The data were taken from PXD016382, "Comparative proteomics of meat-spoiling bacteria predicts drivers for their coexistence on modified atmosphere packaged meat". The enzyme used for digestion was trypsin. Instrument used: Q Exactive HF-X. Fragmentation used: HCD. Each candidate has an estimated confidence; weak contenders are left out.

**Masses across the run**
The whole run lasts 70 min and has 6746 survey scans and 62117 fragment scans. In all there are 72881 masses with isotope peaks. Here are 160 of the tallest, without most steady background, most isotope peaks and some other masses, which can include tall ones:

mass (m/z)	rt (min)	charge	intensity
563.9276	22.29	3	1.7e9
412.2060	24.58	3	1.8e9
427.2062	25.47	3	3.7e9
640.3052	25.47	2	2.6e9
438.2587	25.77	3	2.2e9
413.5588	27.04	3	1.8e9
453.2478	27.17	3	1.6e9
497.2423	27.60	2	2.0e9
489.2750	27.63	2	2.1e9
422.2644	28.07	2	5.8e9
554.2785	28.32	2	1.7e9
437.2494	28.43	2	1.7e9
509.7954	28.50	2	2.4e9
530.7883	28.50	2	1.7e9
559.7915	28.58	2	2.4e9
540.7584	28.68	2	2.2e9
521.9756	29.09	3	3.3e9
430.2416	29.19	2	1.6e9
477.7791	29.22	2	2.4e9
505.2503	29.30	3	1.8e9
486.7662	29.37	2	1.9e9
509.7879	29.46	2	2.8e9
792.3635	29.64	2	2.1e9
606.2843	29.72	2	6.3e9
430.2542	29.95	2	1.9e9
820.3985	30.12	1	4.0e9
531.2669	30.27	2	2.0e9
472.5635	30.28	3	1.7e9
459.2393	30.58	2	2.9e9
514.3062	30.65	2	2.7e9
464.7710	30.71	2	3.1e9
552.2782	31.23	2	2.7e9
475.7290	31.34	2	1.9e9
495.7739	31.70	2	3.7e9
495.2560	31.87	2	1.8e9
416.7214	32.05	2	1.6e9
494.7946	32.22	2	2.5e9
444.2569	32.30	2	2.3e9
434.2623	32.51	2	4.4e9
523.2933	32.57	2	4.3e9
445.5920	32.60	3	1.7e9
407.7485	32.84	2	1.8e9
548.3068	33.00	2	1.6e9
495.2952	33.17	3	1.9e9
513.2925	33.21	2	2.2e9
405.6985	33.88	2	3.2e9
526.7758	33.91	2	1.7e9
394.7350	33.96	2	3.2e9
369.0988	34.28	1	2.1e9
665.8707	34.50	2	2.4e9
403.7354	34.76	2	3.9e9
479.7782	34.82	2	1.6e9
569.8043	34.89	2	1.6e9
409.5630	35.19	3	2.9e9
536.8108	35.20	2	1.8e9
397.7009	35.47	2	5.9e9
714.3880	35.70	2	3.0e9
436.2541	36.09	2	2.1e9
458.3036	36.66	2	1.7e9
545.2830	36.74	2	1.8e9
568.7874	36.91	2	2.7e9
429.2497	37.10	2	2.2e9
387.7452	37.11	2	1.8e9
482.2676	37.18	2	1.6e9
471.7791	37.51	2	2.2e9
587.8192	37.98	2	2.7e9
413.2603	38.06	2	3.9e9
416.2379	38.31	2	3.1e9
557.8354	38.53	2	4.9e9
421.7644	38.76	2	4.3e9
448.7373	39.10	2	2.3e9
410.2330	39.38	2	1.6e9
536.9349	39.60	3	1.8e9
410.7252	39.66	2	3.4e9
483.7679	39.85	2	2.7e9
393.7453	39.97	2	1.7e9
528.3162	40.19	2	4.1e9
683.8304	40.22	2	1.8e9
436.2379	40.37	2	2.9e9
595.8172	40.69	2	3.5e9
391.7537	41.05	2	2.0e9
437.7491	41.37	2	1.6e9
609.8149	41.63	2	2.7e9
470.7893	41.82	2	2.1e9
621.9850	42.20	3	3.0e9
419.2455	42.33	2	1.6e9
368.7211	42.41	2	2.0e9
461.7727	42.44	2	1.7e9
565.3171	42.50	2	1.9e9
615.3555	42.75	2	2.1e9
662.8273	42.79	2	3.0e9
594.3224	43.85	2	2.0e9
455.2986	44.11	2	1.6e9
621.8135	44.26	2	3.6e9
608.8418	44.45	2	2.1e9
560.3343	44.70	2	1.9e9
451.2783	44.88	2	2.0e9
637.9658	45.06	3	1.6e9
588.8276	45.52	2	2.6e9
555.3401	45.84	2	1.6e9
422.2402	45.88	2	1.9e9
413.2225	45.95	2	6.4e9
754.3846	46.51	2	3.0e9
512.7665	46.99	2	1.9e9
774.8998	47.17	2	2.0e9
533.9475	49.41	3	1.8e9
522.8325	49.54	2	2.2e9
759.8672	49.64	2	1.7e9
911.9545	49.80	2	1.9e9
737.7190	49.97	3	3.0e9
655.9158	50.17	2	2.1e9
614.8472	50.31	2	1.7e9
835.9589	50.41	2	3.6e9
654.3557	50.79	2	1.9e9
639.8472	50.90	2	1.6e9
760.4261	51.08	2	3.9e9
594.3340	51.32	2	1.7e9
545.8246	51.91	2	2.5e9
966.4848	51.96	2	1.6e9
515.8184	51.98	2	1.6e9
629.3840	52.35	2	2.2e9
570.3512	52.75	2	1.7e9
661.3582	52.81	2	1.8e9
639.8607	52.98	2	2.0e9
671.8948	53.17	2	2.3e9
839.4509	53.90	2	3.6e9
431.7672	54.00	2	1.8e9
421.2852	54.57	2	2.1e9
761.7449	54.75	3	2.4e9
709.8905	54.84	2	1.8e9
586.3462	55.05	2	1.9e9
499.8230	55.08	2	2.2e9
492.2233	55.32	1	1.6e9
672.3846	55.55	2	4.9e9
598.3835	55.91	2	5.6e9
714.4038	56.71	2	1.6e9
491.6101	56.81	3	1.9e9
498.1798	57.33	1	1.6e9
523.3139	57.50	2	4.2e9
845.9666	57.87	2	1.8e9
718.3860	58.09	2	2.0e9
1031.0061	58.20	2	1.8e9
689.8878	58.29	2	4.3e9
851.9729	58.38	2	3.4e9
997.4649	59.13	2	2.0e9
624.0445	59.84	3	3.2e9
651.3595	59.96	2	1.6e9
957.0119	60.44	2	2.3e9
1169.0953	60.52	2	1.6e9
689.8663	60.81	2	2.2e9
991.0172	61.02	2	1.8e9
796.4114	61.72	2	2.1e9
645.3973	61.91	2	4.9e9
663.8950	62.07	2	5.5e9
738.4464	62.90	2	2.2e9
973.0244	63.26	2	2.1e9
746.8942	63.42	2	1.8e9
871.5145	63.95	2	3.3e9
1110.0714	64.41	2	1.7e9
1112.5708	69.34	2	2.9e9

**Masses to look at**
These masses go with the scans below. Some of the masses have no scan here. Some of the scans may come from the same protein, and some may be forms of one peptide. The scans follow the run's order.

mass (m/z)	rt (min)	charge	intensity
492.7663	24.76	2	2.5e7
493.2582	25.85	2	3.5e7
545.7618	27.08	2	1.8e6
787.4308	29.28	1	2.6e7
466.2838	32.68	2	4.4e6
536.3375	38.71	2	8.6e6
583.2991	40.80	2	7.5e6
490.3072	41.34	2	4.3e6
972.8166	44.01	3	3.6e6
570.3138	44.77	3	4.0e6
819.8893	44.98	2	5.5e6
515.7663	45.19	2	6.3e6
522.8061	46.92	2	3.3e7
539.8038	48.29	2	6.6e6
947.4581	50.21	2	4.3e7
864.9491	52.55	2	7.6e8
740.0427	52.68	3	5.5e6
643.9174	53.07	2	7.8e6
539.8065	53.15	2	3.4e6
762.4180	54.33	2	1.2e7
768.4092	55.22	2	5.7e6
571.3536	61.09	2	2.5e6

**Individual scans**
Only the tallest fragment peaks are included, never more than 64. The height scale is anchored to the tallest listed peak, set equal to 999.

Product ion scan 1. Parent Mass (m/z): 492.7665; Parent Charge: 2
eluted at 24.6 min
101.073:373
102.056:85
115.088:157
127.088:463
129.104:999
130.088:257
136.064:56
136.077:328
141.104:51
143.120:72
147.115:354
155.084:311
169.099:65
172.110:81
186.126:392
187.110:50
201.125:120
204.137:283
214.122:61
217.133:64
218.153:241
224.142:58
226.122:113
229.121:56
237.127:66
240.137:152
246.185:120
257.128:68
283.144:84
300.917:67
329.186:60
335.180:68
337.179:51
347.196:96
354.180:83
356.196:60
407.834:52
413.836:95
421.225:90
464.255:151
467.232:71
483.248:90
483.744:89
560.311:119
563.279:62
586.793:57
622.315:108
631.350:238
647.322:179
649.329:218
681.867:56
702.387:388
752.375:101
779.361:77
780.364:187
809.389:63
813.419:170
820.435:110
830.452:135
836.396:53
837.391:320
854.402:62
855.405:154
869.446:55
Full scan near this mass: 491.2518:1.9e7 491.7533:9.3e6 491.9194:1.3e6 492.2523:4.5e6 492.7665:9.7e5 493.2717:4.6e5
What each peak is: 218.153 -> y2 +KA | 347.196 -> y3 +E | 560.311 -> y5 +NV | 631.350 -> y6 +A | 702.387 -> y7 +A | 830.452 -> y8 +Q | 464.255 -> y9^2 +P | 155.084 -> b2 +GP | 283.144 -> b3 +Q | 354.180 -> b4 +A | 201.125 -> y2-NH3 | 329.186 -> y3-H2O | 813.419 -> y8-NH3 | 127.088 -> a2 | 257.128 -> int AAN | 356.196 -> int AANV | 101.073 -> Q immonium | 102.056 -> E immonium
Best candidate: GPQAANVEKA
Reliability: very strong, 99%
Source protein: Cold-shock protein (CKN69_00580, A0A2R8A1N4)

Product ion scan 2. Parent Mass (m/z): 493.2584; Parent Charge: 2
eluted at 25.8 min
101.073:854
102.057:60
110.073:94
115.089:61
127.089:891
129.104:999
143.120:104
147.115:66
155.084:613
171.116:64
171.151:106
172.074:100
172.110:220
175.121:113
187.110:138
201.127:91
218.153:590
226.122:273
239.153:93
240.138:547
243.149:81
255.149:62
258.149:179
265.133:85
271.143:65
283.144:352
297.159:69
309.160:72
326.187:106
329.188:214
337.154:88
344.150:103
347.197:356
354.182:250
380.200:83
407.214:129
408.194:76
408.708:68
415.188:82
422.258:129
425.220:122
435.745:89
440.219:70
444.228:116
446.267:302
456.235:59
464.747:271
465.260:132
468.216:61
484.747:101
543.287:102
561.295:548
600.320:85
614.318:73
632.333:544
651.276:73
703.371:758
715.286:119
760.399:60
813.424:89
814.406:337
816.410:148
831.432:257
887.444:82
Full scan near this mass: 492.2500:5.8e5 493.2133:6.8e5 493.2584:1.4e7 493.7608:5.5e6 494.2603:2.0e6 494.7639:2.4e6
Against scan 1, the neutral mass is about 0.98 Da heavier. Shared peaks include scan 1's b2, b3, b4, y2 and y3. Moved by the same mass, divided by the ion's charge: that scan's y5 to 561.295, y6 to 632.333, y7 to 703.371, y8 to 831.432, y9^2 to 464.747.
What each peak is: 218.153 -> y2 +KA | 347.197 -> y3 +E | 446.267 -> y4 +V | 561.295 -> y5 +N(+0.98) | 632.333 -> y6 +A | 703.371 -> y7 +A | 831.432 -> y8 +Q | 464.747 -> y9^2 +P | 155.084 -> b2 +GP | 283.144 -> b3 +Q | 354.182 -> b4 +A | 425.220 -> b5 +A | 201.127 -> y2-NH3 | 329.188 -> y3-H2O | 543.287 -> y5-H2O | 614.318 -> y6-H2O | 813.424 -> y8-H2O | 814.406 -> y8-NH3 | 407.214 -> y8-H2O^2 | 456.235 -> y9-NH3^2 | 265.133 -> b3-H2O | 337.154 -> b4-NH3 | 408.194 -> b5-NH3 | 440.219 -> b9-NH3^2 | 127.089 -> a2 | 255.149 -> a3 | 326.187 -> a4 | 484.747 -> parent-NH3^2 | 226.122 -> int PQ | 240.138 -> int EK-H2O | 258.149 -> int EK | 271.143 -> int QAA | 297.159 -> int PQA | 344.150 -> int N(+0.98)VE | 415.188 -> int AN(+0.98)VE | 101.073 -> Q immonium | 102.057 -> E immonium
Best candidate: GPQAAN(+0.98)VEKA
Reliability: very strong, 99%
Source protein: Cold-shock protein (CKN69_00580, A0A2R8A1N4)

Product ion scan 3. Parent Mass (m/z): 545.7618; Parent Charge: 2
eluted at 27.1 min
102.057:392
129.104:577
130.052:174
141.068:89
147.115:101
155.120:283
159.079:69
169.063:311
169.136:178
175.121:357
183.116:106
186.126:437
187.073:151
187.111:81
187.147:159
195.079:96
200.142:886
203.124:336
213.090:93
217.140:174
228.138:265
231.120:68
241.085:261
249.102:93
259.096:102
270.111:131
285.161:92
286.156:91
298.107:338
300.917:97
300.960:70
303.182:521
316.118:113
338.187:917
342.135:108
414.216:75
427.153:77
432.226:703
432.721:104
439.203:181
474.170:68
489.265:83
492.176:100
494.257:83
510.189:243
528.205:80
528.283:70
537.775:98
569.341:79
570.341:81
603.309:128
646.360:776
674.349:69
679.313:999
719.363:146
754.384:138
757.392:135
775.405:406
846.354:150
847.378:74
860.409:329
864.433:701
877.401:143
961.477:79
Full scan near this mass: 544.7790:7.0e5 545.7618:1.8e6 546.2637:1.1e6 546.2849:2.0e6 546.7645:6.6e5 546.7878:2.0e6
What each peak is: 175.121 -> y1 +R | 303.182 -> y2 +Q | 432.226 -> y3 +E | 646.360 -> y5 +TL | 775.405 -> y6 +E | 961.477 -> y8 +GE | 187.073 -> b2 +EG | 316.118 -> b3 +E | 286.156 -> y2-NH3 | 414.216 -> y3-H2O | 528.283 -> y4-NH3 | 757.392 -> y6-H2O | 169.063 -> b2-H2O | 298.107 -> b3-H2O | 427.153 -> b4-H2O | 528.205 -> b5-H2O | 102.057 -> a1 | 159.079 -> a2
Best candidate: EGEETLEQR
Reliability: very strong, 99%
Source protein: MerR family transcriptional regulator (MX635_00615, A0AAW8R542)

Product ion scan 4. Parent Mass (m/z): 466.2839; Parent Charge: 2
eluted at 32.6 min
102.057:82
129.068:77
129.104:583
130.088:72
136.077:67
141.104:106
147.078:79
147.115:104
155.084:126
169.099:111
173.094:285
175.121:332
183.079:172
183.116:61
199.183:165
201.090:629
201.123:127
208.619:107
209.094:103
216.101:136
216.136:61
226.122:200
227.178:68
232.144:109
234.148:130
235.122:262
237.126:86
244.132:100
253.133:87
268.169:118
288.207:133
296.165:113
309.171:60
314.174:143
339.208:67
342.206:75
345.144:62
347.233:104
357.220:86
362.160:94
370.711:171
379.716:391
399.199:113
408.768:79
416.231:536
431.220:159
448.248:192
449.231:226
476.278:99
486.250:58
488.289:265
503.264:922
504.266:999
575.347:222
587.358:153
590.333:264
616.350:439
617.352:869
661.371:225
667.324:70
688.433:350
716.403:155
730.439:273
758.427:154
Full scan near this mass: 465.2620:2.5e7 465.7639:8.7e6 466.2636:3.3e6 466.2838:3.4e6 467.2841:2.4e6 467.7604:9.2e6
What each peak is: 147.115 -> y1 +K | 234.148 -> y2 +S | 347.233 -> y3 +L | 476.278 -> y4 +E | 575.347 -> y5 +V | 688.433 -> y6 +L | 408.768 -> y7^2 +K | 244.132 -> b2 +DK | 357.220 -> b3 +L | 129.104 -> y1-H2O | 130.088 -> y1-NH3 | 226.122 -> b2-H2O | 339.208 -> b3-H2O | 216.136 -> a2 | 102.057 -> E immonium
Best candidate: DKLVELSK
Reliability: strong, 90%
Source protein: Sensor histidine kinase (MX635_04825, A0AAW8R8N8)

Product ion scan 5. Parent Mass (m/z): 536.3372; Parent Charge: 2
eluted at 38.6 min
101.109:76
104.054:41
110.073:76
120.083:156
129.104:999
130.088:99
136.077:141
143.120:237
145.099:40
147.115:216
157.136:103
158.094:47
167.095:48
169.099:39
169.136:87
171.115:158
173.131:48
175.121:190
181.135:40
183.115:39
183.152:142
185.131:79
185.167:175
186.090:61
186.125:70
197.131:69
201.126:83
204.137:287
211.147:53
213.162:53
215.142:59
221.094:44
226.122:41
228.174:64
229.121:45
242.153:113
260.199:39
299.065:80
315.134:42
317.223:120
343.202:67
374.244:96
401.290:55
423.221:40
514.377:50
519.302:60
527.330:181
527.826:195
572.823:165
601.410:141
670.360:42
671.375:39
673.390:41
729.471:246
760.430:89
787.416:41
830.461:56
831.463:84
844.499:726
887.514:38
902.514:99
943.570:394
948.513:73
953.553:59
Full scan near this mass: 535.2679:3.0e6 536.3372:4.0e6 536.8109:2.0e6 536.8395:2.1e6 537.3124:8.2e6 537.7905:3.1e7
What each peak is: 175.121 -> y1 +R | 401.290 -> y3 +LL | 514.377 -> y4 +I | 601.410 -> y5 +S | 729.471 -> y6 +Q | 844.499 -> y7 +D | 943.570 -> y8 +V | 228.174 -> b2 +KV | 343.202 -> b3 +D | 671.375 -> b6 +QSI | 158.094 -> y1-NH3 | 211.147 -> b2-NH3 | 101.109 -> a1 | 527.330 -> parent-H2O^2 | 527.826 -> parent-NH3^2
Best candidate: KVDQSILLR
Reliability: very strong, 99%
Source protein: Sensor histidine kinase (MX635_04825, A0AAW8R8N8)

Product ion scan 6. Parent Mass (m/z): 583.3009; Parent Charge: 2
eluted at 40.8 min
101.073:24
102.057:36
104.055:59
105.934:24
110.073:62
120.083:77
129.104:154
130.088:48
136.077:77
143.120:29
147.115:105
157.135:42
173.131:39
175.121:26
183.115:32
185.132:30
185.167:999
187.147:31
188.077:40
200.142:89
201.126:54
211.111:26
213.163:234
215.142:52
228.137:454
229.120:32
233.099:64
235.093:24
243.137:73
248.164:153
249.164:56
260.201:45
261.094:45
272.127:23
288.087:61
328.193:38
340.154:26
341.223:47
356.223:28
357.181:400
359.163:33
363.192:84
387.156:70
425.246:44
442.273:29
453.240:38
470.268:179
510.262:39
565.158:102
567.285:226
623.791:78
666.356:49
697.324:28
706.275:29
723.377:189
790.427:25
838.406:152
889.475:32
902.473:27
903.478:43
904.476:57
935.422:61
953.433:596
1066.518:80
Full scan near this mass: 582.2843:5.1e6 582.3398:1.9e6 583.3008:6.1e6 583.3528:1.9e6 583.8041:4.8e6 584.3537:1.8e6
What each peak is: 147.115 -> y1 +K | 248.164 -> y2 +T | 363.192 -> y3 +D | 510.262 -> y4 +F | 567.285 -> y5 +G | 666.356 -> y6 +V | 723.377 -> y7 +G | 838.406 -> y8 +D | 953.433 -> y9 +D | 1066.518 -> y10 +I | 213.163 -> b2 +VI | 328.193 -> b3 +D | 129.104 -> y1-H2O | 130.088 -> y1-NH3 | 935.422 -> y9-H2O | 185.167 -> a2 | 201.126 -> int ID-CO | 229.120 -> int ID | 272.127 -> int DGV | 288.087 -> int DDG | 387.156 -> int DDGV | 120.083 -> F immonium
Best candidate: VIDDGVGFDTK
Reliability: very strong, 99%
Source protein: Sensor histidine kinase (MX635_04825, A0AAW8R8N8)

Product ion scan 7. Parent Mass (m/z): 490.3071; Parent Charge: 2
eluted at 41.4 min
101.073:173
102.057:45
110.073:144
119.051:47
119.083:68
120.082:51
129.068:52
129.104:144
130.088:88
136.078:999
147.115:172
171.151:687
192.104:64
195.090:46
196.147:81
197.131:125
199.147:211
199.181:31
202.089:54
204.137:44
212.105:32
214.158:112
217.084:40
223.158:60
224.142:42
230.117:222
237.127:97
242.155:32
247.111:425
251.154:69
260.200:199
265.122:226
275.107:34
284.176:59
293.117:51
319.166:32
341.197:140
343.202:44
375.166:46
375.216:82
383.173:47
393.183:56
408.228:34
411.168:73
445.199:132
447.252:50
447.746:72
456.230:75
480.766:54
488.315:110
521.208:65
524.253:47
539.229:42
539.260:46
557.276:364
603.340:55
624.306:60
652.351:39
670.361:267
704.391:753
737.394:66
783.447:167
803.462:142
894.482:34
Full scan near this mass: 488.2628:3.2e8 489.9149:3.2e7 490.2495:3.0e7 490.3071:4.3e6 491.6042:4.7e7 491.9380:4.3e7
What each peak is: -
Best candidate: no peptide assigned

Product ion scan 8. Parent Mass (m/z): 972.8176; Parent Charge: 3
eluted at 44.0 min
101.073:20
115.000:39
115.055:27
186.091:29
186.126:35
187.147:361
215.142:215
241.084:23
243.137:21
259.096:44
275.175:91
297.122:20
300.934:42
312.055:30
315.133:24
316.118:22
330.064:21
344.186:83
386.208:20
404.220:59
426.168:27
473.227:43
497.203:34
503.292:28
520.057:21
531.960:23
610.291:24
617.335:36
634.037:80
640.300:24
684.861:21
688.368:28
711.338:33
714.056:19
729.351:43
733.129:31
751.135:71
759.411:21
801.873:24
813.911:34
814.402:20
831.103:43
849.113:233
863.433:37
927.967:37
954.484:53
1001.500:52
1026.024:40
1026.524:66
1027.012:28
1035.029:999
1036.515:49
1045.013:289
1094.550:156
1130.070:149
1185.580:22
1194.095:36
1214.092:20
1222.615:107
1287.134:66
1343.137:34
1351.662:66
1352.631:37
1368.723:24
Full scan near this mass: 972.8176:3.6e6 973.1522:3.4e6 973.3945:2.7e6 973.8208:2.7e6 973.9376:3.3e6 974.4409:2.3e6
What each peak is: 275.175 -> y2 +K(+57.02)A | 404.220 -> y3 +E | 503.292 -> y4 +V | 617.335 -> y5 +N | 688.368 -> y6 +A | 759.411 -> y7 +A | 1368.723 -> y13 | 684.861 -> y13^2 | 813.911 -> y15^2 +EE | 863.433 -> y16^2 +V | 927.967 -> y17^2 +E | 1001.500 -> y18^2 +F | 1045.013 -> y19^2 +S | 1094.550 -> y20^2 +V | 1130.070 -> y21^2 +A | 1194.095 -> y22^2 +Q | 1222.615 -> y23^2 +G | 1287.134 -> y24^2 +E | 1351.662 -> y25^2 +E | 215.142 -> b2 +TL | 344.186 -> b3 +E | 473.227 -> b4 +E | 729.351 -> b7 +GQA | 386.208 -> y3-H2O | 1036.515 -> y19-NH3^2 | 1185.580 -> y22-NH3^2 | 1214.092 -> y23-NH3^2 | 1343.137 -> y25-NH3^2 | 640.300 -> b6-H2O | 711.338 -> b7-H2O | 187.147 -> a2 | 186.091 -> int GQ | 241.084 -> int EE-H2O | 243.137 -> int LE | 259.096 -> int EE | 297.122 -> int EGQ-H2O | 315.133 -> int EGQ | 316.118 -> int EEG | 101.073 -> Q immonium
Best candidate: TLEEGQAVSFEVEEGNRGPQAANVEK(+57.02)A
Reliability: moderate, 70%
Source protein: Cold-shock protein (CKN69_00580, A0A2R8A1N4), if the peptide is right

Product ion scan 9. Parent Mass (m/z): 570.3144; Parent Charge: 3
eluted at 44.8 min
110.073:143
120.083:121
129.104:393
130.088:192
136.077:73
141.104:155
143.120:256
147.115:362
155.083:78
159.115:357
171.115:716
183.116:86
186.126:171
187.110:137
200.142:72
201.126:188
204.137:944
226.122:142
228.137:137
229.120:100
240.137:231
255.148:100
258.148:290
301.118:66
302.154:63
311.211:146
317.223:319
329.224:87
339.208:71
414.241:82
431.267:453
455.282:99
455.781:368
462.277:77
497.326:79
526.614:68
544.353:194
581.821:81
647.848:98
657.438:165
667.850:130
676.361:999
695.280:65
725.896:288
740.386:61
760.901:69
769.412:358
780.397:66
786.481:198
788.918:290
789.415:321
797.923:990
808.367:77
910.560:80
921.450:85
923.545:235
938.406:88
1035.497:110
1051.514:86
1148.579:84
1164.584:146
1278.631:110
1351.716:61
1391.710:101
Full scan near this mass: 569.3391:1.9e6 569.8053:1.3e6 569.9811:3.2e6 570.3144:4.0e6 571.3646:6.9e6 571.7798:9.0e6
What each peak is: -
Best candidate: no confident match

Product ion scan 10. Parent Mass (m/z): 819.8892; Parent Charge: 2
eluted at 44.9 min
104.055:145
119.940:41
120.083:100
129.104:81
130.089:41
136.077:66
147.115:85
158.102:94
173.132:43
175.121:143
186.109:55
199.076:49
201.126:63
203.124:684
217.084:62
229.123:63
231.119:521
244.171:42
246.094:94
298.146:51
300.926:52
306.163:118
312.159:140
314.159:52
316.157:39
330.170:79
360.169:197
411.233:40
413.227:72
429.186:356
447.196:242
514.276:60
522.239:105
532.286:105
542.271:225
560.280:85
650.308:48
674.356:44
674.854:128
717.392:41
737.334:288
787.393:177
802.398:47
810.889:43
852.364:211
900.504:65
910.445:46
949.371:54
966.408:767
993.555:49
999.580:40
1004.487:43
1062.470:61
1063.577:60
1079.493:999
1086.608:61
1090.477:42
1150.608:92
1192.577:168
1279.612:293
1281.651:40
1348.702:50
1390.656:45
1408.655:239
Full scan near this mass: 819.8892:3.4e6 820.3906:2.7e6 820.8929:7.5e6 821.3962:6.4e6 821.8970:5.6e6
What each peak is: 175.121 -> y1 +R | 306.163 -> y2 +M | 522.239 -> y4 +SE | 737.334 -> y6 +SQ | 852.364 -> y7 +D | 966.408 -> y8 +N | 1079.493 -> y9 +I | 1192.577 -> y10 +I | 1279.612 -> y11 +S | 1408.655 -> y12 +E | 231.119 -> b2 +MV | 447.196 -> b4 +ES | 560.280 -> b5 +I | 949.371 -> y8-NH3 | 1062.470 -> y9-NH3 | 1390.656 -> y12-H2O | 429.186 -> b4-H2O | 542.271 -> b5-H2O | 203.124 -> a2 | 532.286 -> a5 | 810.889 -> parent-H2O^2 | 173.132 -> int SI-CO | 199.076 -> int ES-H2O | 201.126 -> int SI | 217.084 -> int ES | 229.123 -> int VE | 312.159 -> int ESI-H2O | 330.170 -> int ESI | 104.055 -> M immonium
Best candidate: MVESIINDSQSEMR
Reliability: very strong, 99%
Source protein: Sensor histidine kinase (MX635_04825, A0AAW8R8N8)

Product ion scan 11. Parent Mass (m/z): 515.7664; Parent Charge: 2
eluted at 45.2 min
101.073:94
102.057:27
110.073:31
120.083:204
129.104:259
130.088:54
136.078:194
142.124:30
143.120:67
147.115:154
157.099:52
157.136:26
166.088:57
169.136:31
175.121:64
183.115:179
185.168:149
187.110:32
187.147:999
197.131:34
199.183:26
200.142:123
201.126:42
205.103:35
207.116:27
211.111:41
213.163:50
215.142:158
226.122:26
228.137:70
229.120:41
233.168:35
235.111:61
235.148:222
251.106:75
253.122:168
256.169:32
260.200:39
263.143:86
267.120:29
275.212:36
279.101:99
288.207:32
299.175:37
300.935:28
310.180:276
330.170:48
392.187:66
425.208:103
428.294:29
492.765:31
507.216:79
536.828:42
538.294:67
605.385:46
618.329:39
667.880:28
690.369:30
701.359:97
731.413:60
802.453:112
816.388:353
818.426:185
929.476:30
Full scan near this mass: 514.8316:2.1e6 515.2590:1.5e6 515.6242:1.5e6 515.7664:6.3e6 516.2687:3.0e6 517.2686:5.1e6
What each peak is: 147.115 -> y1 +K | 310.180 -> y2 +Y | 425.208 -> y3 +D | 538.294 -> y4 +L | 701.359 -> y5 +Y | 816.388 -> y6 +D | 929.476 -> y7 +L | 215.142 -> b2 +TL | 330.170 -> b3 +D | 129.104 -> y1-H2O | 130.088 -> y1-NH3 | 197.131 -> b2-H2O | 187.147 -> a2 | 201.126 -> int LD-CO | 229.120 -> int LD | 251.106 -> int DY-CO | 279.101 -> int DY | 392.187 -> int LDY | 507.216 -> int DYLD | 136.078 -> Y immonium
Best candidate: TLDYLDYK
Reliability: weak, 50%
Other contenders: TIDYIDYK - weak, 50%
I/L variants: identical fragment masses.
Source protein: MerR family transcriptional regulator (MX635_00615, A0AAW8R542)

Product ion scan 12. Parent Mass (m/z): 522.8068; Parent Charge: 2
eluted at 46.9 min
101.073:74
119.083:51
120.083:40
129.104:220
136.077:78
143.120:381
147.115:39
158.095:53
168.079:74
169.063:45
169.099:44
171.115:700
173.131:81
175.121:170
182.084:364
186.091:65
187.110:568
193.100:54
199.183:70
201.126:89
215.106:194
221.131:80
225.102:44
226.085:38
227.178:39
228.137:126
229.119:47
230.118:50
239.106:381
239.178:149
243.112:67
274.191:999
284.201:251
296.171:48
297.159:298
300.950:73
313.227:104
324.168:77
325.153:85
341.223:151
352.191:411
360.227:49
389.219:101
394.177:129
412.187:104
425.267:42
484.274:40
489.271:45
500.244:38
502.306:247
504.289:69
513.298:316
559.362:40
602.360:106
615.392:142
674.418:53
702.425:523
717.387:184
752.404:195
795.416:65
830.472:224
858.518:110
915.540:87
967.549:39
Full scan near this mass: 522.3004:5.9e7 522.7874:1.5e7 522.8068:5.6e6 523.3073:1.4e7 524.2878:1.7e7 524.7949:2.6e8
What each peak is: 175.121 -> y1 +R | 274.191 -> y2 +V | 389.219 -> y3 +D | 502.306 -> y4 +L | 615.392 -> y5 +I | 702.425 -> y6 +S | 858.518 -> y8 +GV | 915.540 -> y9 +G | 186.091 -> b2 +QG | 243.112 -> b3 +G | 168.079 -> b2-H2O | 169.063 -> b2-NH3 | 225.102 -> b3-H2O | 226.085 -> b3-NH3 | 324.168 -> b4-H2O | 325.153 -> b4-NH3 | 412.187 -> b5-NH3 | 752.404 -> b8-H2O | 101.073 -> a1 | 158.095 -> a2 | 513.298 -> parent-H2O^2
Best candidate: QGGVSILDVR selected as M+1
Reliability: strong, 90%
Source protein: Rhodanese-like domain-containing protein (CKN69_03540, A0A5F0MGP4)

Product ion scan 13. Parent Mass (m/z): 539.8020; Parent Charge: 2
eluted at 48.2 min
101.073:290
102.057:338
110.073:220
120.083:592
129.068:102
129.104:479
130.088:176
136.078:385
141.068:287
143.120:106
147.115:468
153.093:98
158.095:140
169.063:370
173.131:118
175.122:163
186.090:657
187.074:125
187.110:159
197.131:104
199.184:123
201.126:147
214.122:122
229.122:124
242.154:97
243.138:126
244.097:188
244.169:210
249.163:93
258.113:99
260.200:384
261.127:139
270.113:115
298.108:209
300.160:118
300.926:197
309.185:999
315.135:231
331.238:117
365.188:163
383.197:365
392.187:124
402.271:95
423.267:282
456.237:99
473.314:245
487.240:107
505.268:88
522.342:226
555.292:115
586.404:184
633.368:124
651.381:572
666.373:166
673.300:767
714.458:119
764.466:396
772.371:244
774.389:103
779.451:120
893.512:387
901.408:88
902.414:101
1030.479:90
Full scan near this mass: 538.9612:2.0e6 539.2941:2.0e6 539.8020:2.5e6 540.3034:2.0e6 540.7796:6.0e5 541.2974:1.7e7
What each peak is: 147.115 -> y1 +K | 260.200 -> y2 +L | 423.267 -> y3 +Y | 522.342 -> y4 +V | 651.381 -> y5 +E | 764.466 -> y6 +L | 893.512 -> y7 +E | 186.090 -> b2 +AN | 315.135 -> b3 +E | 129.104 -> y1-H2O | 130.088 -> y1-NH3 | 633.368 -> y5-H2O | 169.063 -> b2-NH3 | 298.108 -> b3-NH3 | 158.095 -> a2 | 392.187 -> int EVY | 102.057 -> E immonium | 136.078 -> Y immonium
Best candidate: ANELEVYLK
Reliability: very strong, 99%
Source protein: Sensor histidine kinase (MX635_04825, A0AAW8R8N8)
Probably mixed in: NRSEADVEQIAAALK (3+, m/z 538.96): 331.238 -> y3 | 473.314 -> y5 | 586.404 -> y6 | 673.300 -> b6 | 714.458 -> y7 | 772.371 -> b7

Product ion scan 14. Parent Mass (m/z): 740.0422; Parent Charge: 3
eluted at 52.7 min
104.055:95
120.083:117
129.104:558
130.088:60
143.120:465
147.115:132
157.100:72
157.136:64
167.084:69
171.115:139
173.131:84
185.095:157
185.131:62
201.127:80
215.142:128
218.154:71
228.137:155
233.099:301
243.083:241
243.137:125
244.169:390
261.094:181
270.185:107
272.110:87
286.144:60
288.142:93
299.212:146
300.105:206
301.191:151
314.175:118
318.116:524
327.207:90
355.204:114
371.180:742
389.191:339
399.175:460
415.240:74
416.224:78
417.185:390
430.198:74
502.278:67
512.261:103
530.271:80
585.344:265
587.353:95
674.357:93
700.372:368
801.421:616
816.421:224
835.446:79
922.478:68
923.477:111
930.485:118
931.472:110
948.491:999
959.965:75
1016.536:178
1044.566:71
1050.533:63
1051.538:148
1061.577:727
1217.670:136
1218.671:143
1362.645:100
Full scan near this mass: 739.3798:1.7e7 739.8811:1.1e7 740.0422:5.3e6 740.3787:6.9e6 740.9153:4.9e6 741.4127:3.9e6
What each peak is: -
Best candidate: unidentified

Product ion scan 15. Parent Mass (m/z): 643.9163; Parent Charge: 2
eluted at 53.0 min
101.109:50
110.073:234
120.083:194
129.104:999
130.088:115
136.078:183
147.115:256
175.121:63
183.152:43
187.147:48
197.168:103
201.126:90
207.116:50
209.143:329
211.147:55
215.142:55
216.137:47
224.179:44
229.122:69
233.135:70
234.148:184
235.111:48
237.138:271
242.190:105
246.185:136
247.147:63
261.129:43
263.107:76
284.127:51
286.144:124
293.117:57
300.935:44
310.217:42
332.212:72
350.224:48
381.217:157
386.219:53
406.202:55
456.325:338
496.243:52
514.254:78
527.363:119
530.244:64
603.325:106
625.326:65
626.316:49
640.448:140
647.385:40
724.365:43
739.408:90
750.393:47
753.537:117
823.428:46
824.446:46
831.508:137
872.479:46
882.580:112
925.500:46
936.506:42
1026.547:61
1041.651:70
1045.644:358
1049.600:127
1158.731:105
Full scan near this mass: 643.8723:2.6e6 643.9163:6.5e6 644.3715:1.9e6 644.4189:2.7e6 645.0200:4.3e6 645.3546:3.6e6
What each peak is: 147.115 -> y1 +K | 246.185 -> y2 +V | 456.325 -> y4 +PL | 527.363 -> y5 +A | 640.448 -> y6 +L | 753.537 -> y7 +I | 882.580 -> y8 +E | 1045.644 -> y9 +Y | 1158.731 -> y10 +I | 242.190 -> b2 +KI | 647.385 -> b5 +YEI | 831.508 -> b7 +LA | 1041.651 -> b9 +PL | 129.104 -> y1-H2O | 130.088 -> y1-NH3 | 224.179 -> b2-H2O | 101.109 -> a1 | 310.217 -> int PLV | 406.202 -> int IYE | 136.078 -> Y immonium
Best candidate: KIYEILAPLVK
Reliability: very strong, 99%
Source protein: Glucosamine-6-phosphate deaminase (CKN69_12065, A0A7Z8CWV5)
Probably mixed in: HVLIVFDDLSK (2+, m/z 643.37): 234.148 -> y2 | 237.138 -> b2 | 350.224 -> b3 | 724.365 -> y6 | 823.428 -> y7 | 1049.600 -> y9

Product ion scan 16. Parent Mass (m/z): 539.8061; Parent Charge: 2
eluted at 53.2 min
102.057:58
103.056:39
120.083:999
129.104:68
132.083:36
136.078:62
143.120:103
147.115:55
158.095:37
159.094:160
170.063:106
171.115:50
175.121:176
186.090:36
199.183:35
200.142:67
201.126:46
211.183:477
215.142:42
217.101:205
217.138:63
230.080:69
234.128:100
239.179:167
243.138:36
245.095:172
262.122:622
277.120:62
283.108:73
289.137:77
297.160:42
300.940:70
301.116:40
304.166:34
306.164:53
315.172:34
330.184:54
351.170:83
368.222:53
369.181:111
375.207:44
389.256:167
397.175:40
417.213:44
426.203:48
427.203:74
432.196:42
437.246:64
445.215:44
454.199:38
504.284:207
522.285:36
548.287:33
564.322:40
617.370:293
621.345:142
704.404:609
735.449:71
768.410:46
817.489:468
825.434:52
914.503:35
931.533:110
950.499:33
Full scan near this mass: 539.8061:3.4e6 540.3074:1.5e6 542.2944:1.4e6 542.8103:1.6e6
What each peak is: 175.121 -> y1 +R | 389.256 -> y3 +TL | 504.284 -> y4 +D | 617.370 -> y5 +I | 704.404 -> y6 +S | 817.489 -> y7 +I | 931.533 -> y8 +N | 262.122 -> b2 +FN | 375.207 -> b3 +I | 158.095 -> y1-NH3 | 914.503 -> y8-NH3 | 245.095 -> b2-NH3 | 445.215 -> b4-NH3 | 234.128 -> a2 | 201.126 -> int IS | 215.142 -> int TL | 297.160 -> int NIS-H2O | 315.172 -> int NIS | 120.083 -> F immonium
Best candidate: FNISIDTLR
Reliability: weak, 50%
Other contenders: FNLSIDTLR - weak, 50%
I/L variants: identical fragment masses.
Source protein: MerR family transcriptional regulator (MX635_00615, A0AAW8R542)

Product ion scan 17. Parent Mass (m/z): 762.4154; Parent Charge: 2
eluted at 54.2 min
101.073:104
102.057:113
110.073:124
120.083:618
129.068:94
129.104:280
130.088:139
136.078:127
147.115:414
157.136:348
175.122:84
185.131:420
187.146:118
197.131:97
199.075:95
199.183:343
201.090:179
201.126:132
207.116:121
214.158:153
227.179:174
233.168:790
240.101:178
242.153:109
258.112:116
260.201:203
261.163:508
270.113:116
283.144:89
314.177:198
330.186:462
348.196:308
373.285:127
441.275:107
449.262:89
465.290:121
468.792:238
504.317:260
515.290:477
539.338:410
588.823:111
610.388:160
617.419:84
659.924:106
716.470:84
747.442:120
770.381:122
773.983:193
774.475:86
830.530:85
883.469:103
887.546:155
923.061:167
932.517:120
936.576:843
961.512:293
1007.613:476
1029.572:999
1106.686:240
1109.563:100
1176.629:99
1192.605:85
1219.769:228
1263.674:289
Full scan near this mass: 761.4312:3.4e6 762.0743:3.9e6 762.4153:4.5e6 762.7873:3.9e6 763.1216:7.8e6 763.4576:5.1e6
What each peak is: 147.115 -> y1 +K | 260.201 -> y2 +I | 932.517 -> y9 | 1029.572 -> y10 +P | 515.290 -> y10^2 | 588.823 -> y11^2 +F | 1263.674 -> y12 +S | 261.163 -> b2 +FI | 348.196 -> b3 +S | 129.104 -> y1-H2O | 130.088 -> y1-NH3 | 330.186 -> b3-H2O | 233.168 -> a2 | 283.144 -> int PGQ | 101.073 -> Q immonium | 102.057 -> E immonium | 120.083 -> F immonium
Best candidate: FISFPGQGTSIEIK
Reliability: strong, 90%
Source protein: Sensor histidine kinase (MX635_04825, A0AAW8R8N8)
Probably mixed in: LAEQANLDLVLVAPTAKPPVAR (3+, m/z 762.79): 175.122 -> y1 | 185.131 -> b2 | 314.177 -> b3 | 539.338 -> y5 | 936.576 -> y9 | 1007.613 -> y10 | 1106.686 -> y11 | 1219.769 -> y12

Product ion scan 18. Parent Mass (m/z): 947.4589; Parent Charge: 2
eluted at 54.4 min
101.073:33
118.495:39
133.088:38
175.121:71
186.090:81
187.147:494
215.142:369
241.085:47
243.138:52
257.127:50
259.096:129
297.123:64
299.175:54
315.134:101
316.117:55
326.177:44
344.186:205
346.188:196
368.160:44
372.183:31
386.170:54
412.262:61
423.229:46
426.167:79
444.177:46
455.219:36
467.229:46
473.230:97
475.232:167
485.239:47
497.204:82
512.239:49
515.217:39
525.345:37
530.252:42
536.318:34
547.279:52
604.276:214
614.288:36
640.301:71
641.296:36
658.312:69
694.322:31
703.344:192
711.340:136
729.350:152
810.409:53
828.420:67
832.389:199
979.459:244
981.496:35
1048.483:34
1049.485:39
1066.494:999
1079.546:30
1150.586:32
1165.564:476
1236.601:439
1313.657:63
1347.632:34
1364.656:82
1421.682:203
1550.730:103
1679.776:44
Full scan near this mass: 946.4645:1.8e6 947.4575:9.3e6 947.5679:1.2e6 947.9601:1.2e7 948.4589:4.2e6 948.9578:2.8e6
What each peak is: 175.121 -> y1 +R | 346.188 -> y3 +GN | 475.232 -> y4 +E | 604.276 -> y5 +E | 703.344 -> y6 +V | 832.389 -> y7 +E | 979.459 -> y8 +F | 1066.494 -> y9 +S | 1165.564 -> y10 +V | 1236.601 -> y11 +A | 1364.656 -> y12 +Q | 1421.682 -> y13 +G | 711.340 -> y13^2 | 1550.730 -> y14 +E | 1679.776 -> y15 +E | 215.142 -> b2 +TL | 344.186 -> b3 +E | 473.230 -> b4 +E | 530.252 -> b5 +G | 658.312 -> b6 +Q | 729.350 -> b7 +A | 828.420 -> b8 +V | 1048.483 -> y9-H2O | 1347.632 -> y12-NH3 | 326.177 -> b3-H2O | 455.219 -> b4-H2O | 512.239 -> b5-H2O | 640.301 -> b6-H2O | 810.409 -> b8-H2O | 187.147 -> a2 | 186.090 -> int GQ | 241.085 -> int EE-H2O | 243.138 -> int LE | 257.127 -> int GQA | 259.096 -> int EE | 297.123 -> int EGQ-H2O | 299.175 -> int QAV | 315.134 -> int EGQ | 316.117 -> int EEG | 372.183 -> int LEE | 386.170 -> int EGQA | 444.177 -> int EEGQ | 101.073 -> Q immonium | 1049.485 -> y9-H2O 13C
Best candidate: TLEEGQAVSFEVEEGNR
Reliability: very strong, 99%
Source protein: Cold-shock protein (CKN69_00580, A0A2R8A1N4)

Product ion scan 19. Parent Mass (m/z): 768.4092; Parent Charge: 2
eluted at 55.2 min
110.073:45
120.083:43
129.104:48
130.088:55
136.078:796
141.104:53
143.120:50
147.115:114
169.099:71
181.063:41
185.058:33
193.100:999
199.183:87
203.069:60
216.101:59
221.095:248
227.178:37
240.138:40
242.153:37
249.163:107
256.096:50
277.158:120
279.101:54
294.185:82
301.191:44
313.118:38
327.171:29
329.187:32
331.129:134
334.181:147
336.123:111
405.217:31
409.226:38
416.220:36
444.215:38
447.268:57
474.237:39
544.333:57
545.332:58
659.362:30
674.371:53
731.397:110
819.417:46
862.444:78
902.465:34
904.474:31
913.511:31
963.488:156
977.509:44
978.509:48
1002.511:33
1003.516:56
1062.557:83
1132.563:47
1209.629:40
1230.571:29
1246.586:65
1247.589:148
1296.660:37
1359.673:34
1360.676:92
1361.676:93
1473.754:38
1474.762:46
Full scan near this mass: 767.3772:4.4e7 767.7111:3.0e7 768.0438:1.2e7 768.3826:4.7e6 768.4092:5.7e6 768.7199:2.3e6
What each peak is: 674.371 -> y6 | 731.397 -> y7 +G | 862.444 -> y8 +M | 963.488 -> y9 +T | 1062.557 -> y10 +V | 1209.629 -> y11 +F | 1296.660 -> y12 +S | 169.099 -> b2 +AP | 240.138 -> b3 +A | 327.171 -> b4 +S | 474.237 -> b5 +F | 1361.676 -> b14 | 141.104 -> a2 | 120.083 -> F immonium
Best candidate: APASFVTMGPASIMR
Reliability: strong, 90%
Source protein: Glucosamine-6-phosphate deaminase (CKN69_12065, A0A7Z8CWV5)

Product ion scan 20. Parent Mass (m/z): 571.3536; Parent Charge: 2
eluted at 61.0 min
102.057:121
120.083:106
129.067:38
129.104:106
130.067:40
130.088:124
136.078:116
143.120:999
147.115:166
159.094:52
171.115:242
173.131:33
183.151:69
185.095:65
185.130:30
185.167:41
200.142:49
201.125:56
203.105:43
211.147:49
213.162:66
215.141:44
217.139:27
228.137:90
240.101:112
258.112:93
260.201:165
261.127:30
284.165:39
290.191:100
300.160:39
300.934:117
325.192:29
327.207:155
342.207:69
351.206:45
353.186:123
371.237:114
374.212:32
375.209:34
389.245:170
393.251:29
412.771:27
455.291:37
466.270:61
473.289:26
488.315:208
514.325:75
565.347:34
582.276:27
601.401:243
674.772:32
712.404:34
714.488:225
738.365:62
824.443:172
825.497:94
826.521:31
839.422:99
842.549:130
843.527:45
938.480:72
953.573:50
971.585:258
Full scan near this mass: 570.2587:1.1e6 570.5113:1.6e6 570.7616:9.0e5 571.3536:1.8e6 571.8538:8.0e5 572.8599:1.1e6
What each peak is: 147.115 -> y1 +K | 260.201 -> y2 +L | 389.245 -> y3 +E | 488.315 -> y4 +V | 601.401 -> y5 +L | 714.488 -> y6 +L | 842.549 -> y7 +Q | 971.585 -> y8 +E | 171.115 -> b2 +GI | 300.160 -> b3 +E | 129.104 -> y1-H2O | 130.088 -> y1-NH3 | 371.237 -> y3-H2O | 412.771 -> y7-H2O^2 | 953.573 -> y8-H2O | 143.120 -> a2 | 185.167 -> int LV-CO | 213.162 -> int LV | 240.101 -> int EQ-H2O | 258.112 -> int EQ | 342.207 -> int LVE | 455.291 -> int LLVE | 102.057 -> E immonium
Best candidate: GIEQLLVELK
Reliability: very strong, 99%
Source protein: Sensor histidine kinase (MX635_04825, A0AAW8R8N8)

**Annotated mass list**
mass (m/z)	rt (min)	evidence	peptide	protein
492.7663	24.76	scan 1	GPQAANVEKA	Cold-shock protein (A0A2R8A1N4)
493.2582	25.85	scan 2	GPQAAN(+0.98)VEKA	Cold-shock protein (A0A2R8A1N4)
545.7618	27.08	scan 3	EGEETLEQR	MerR family transcriptional regulator (A0AAW8R542)
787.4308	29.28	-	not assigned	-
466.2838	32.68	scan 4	DKLVELSK	Sensor histidine kinase (A0AAW8R8N8)
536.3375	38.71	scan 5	KVDQSILLR	Sensor histidine kinase (A0AAW8R8N8)
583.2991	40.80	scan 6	VIDDGVGFDTK	Sensor histidine kinase (A0AAW8R8N8)
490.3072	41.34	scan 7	not assigned	-
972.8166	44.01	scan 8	TLEEGQAVSFEVEEGNRGPQAANVEK(+57.02)A (uncertain)	Cold-shock protein (A0A2R8A1N4), if the peptide is right
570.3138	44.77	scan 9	not assigned	-
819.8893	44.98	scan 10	MVESIINDSQSEMR	Sensor histidine kinase (A0AAW8R8N8)
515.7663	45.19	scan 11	TLDYLDYK (I or L uncertain)	MerR family transcriptional regulator (A0AAW8R542)
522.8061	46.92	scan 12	QGGVSILDVR selected as M+1	Rhodanese-like domain-containing protein (A0A5F0MGP4)
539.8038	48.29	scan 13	ANELEVYLK	Sensor histidine kinase (A0AAW8R8N8)
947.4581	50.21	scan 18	TLEEGQAVSFEVEEGNR	Cold-shock protein (A0A2R8A1N4)
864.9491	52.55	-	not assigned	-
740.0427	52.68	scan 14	not assigned	-
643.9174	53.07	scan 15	KIYEILAPLVK	Glucosamine-6-phosphate deaminase (A0A7Z8CWV5)
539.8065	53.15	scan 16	FNISIDTLR (I or L uncertain)	MerR family transcriptional regulator (A0AAW8R542)
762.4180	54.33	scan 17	FISFPGQGTSIEIK	Sensor histidine kinase (A0AAW8R8N8)
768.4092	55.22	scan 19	APASFVTMGPASIMR	Glucosamine-6-phosphate deaminase (A0A7Z8CWV5)
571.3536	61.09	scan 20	GIEQLLVELK	Sensor histidine kinase (A0AAW8R8N8)

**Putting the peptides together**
- Scans 1, 2 and 18: 2 peptides of Cold-shock protein (CKN69_00580, A0A2R8A1N4). These scans cover residues 40-66 of its 66 residues. Scan 8 may belong here too.
- Scans 3, 11 and 16: 3 peptides of MerR family transcriptional regulator (MX635_00615, A0AAW8R542). These scans cover residues 10-18, 71-79 and 100-107 of its 127 residues.
- Scans 4, 5, 6, 10, 13, 17 and 20: 7 peptides of Sensor histidine kinase (MX635_04825, A0AAW8R8N8). These scans cover residues 123-130, 198-211, 230-239, 280-308 and 333-346 of its 362 residues.
- Scans 15 and 19: 2 peptides of Glucosamine-6-phosphate deaminase (CKN69_12065, A0A7Z8CWV5). These scans cover residues 42-52 and 168-182 of its 235 residues.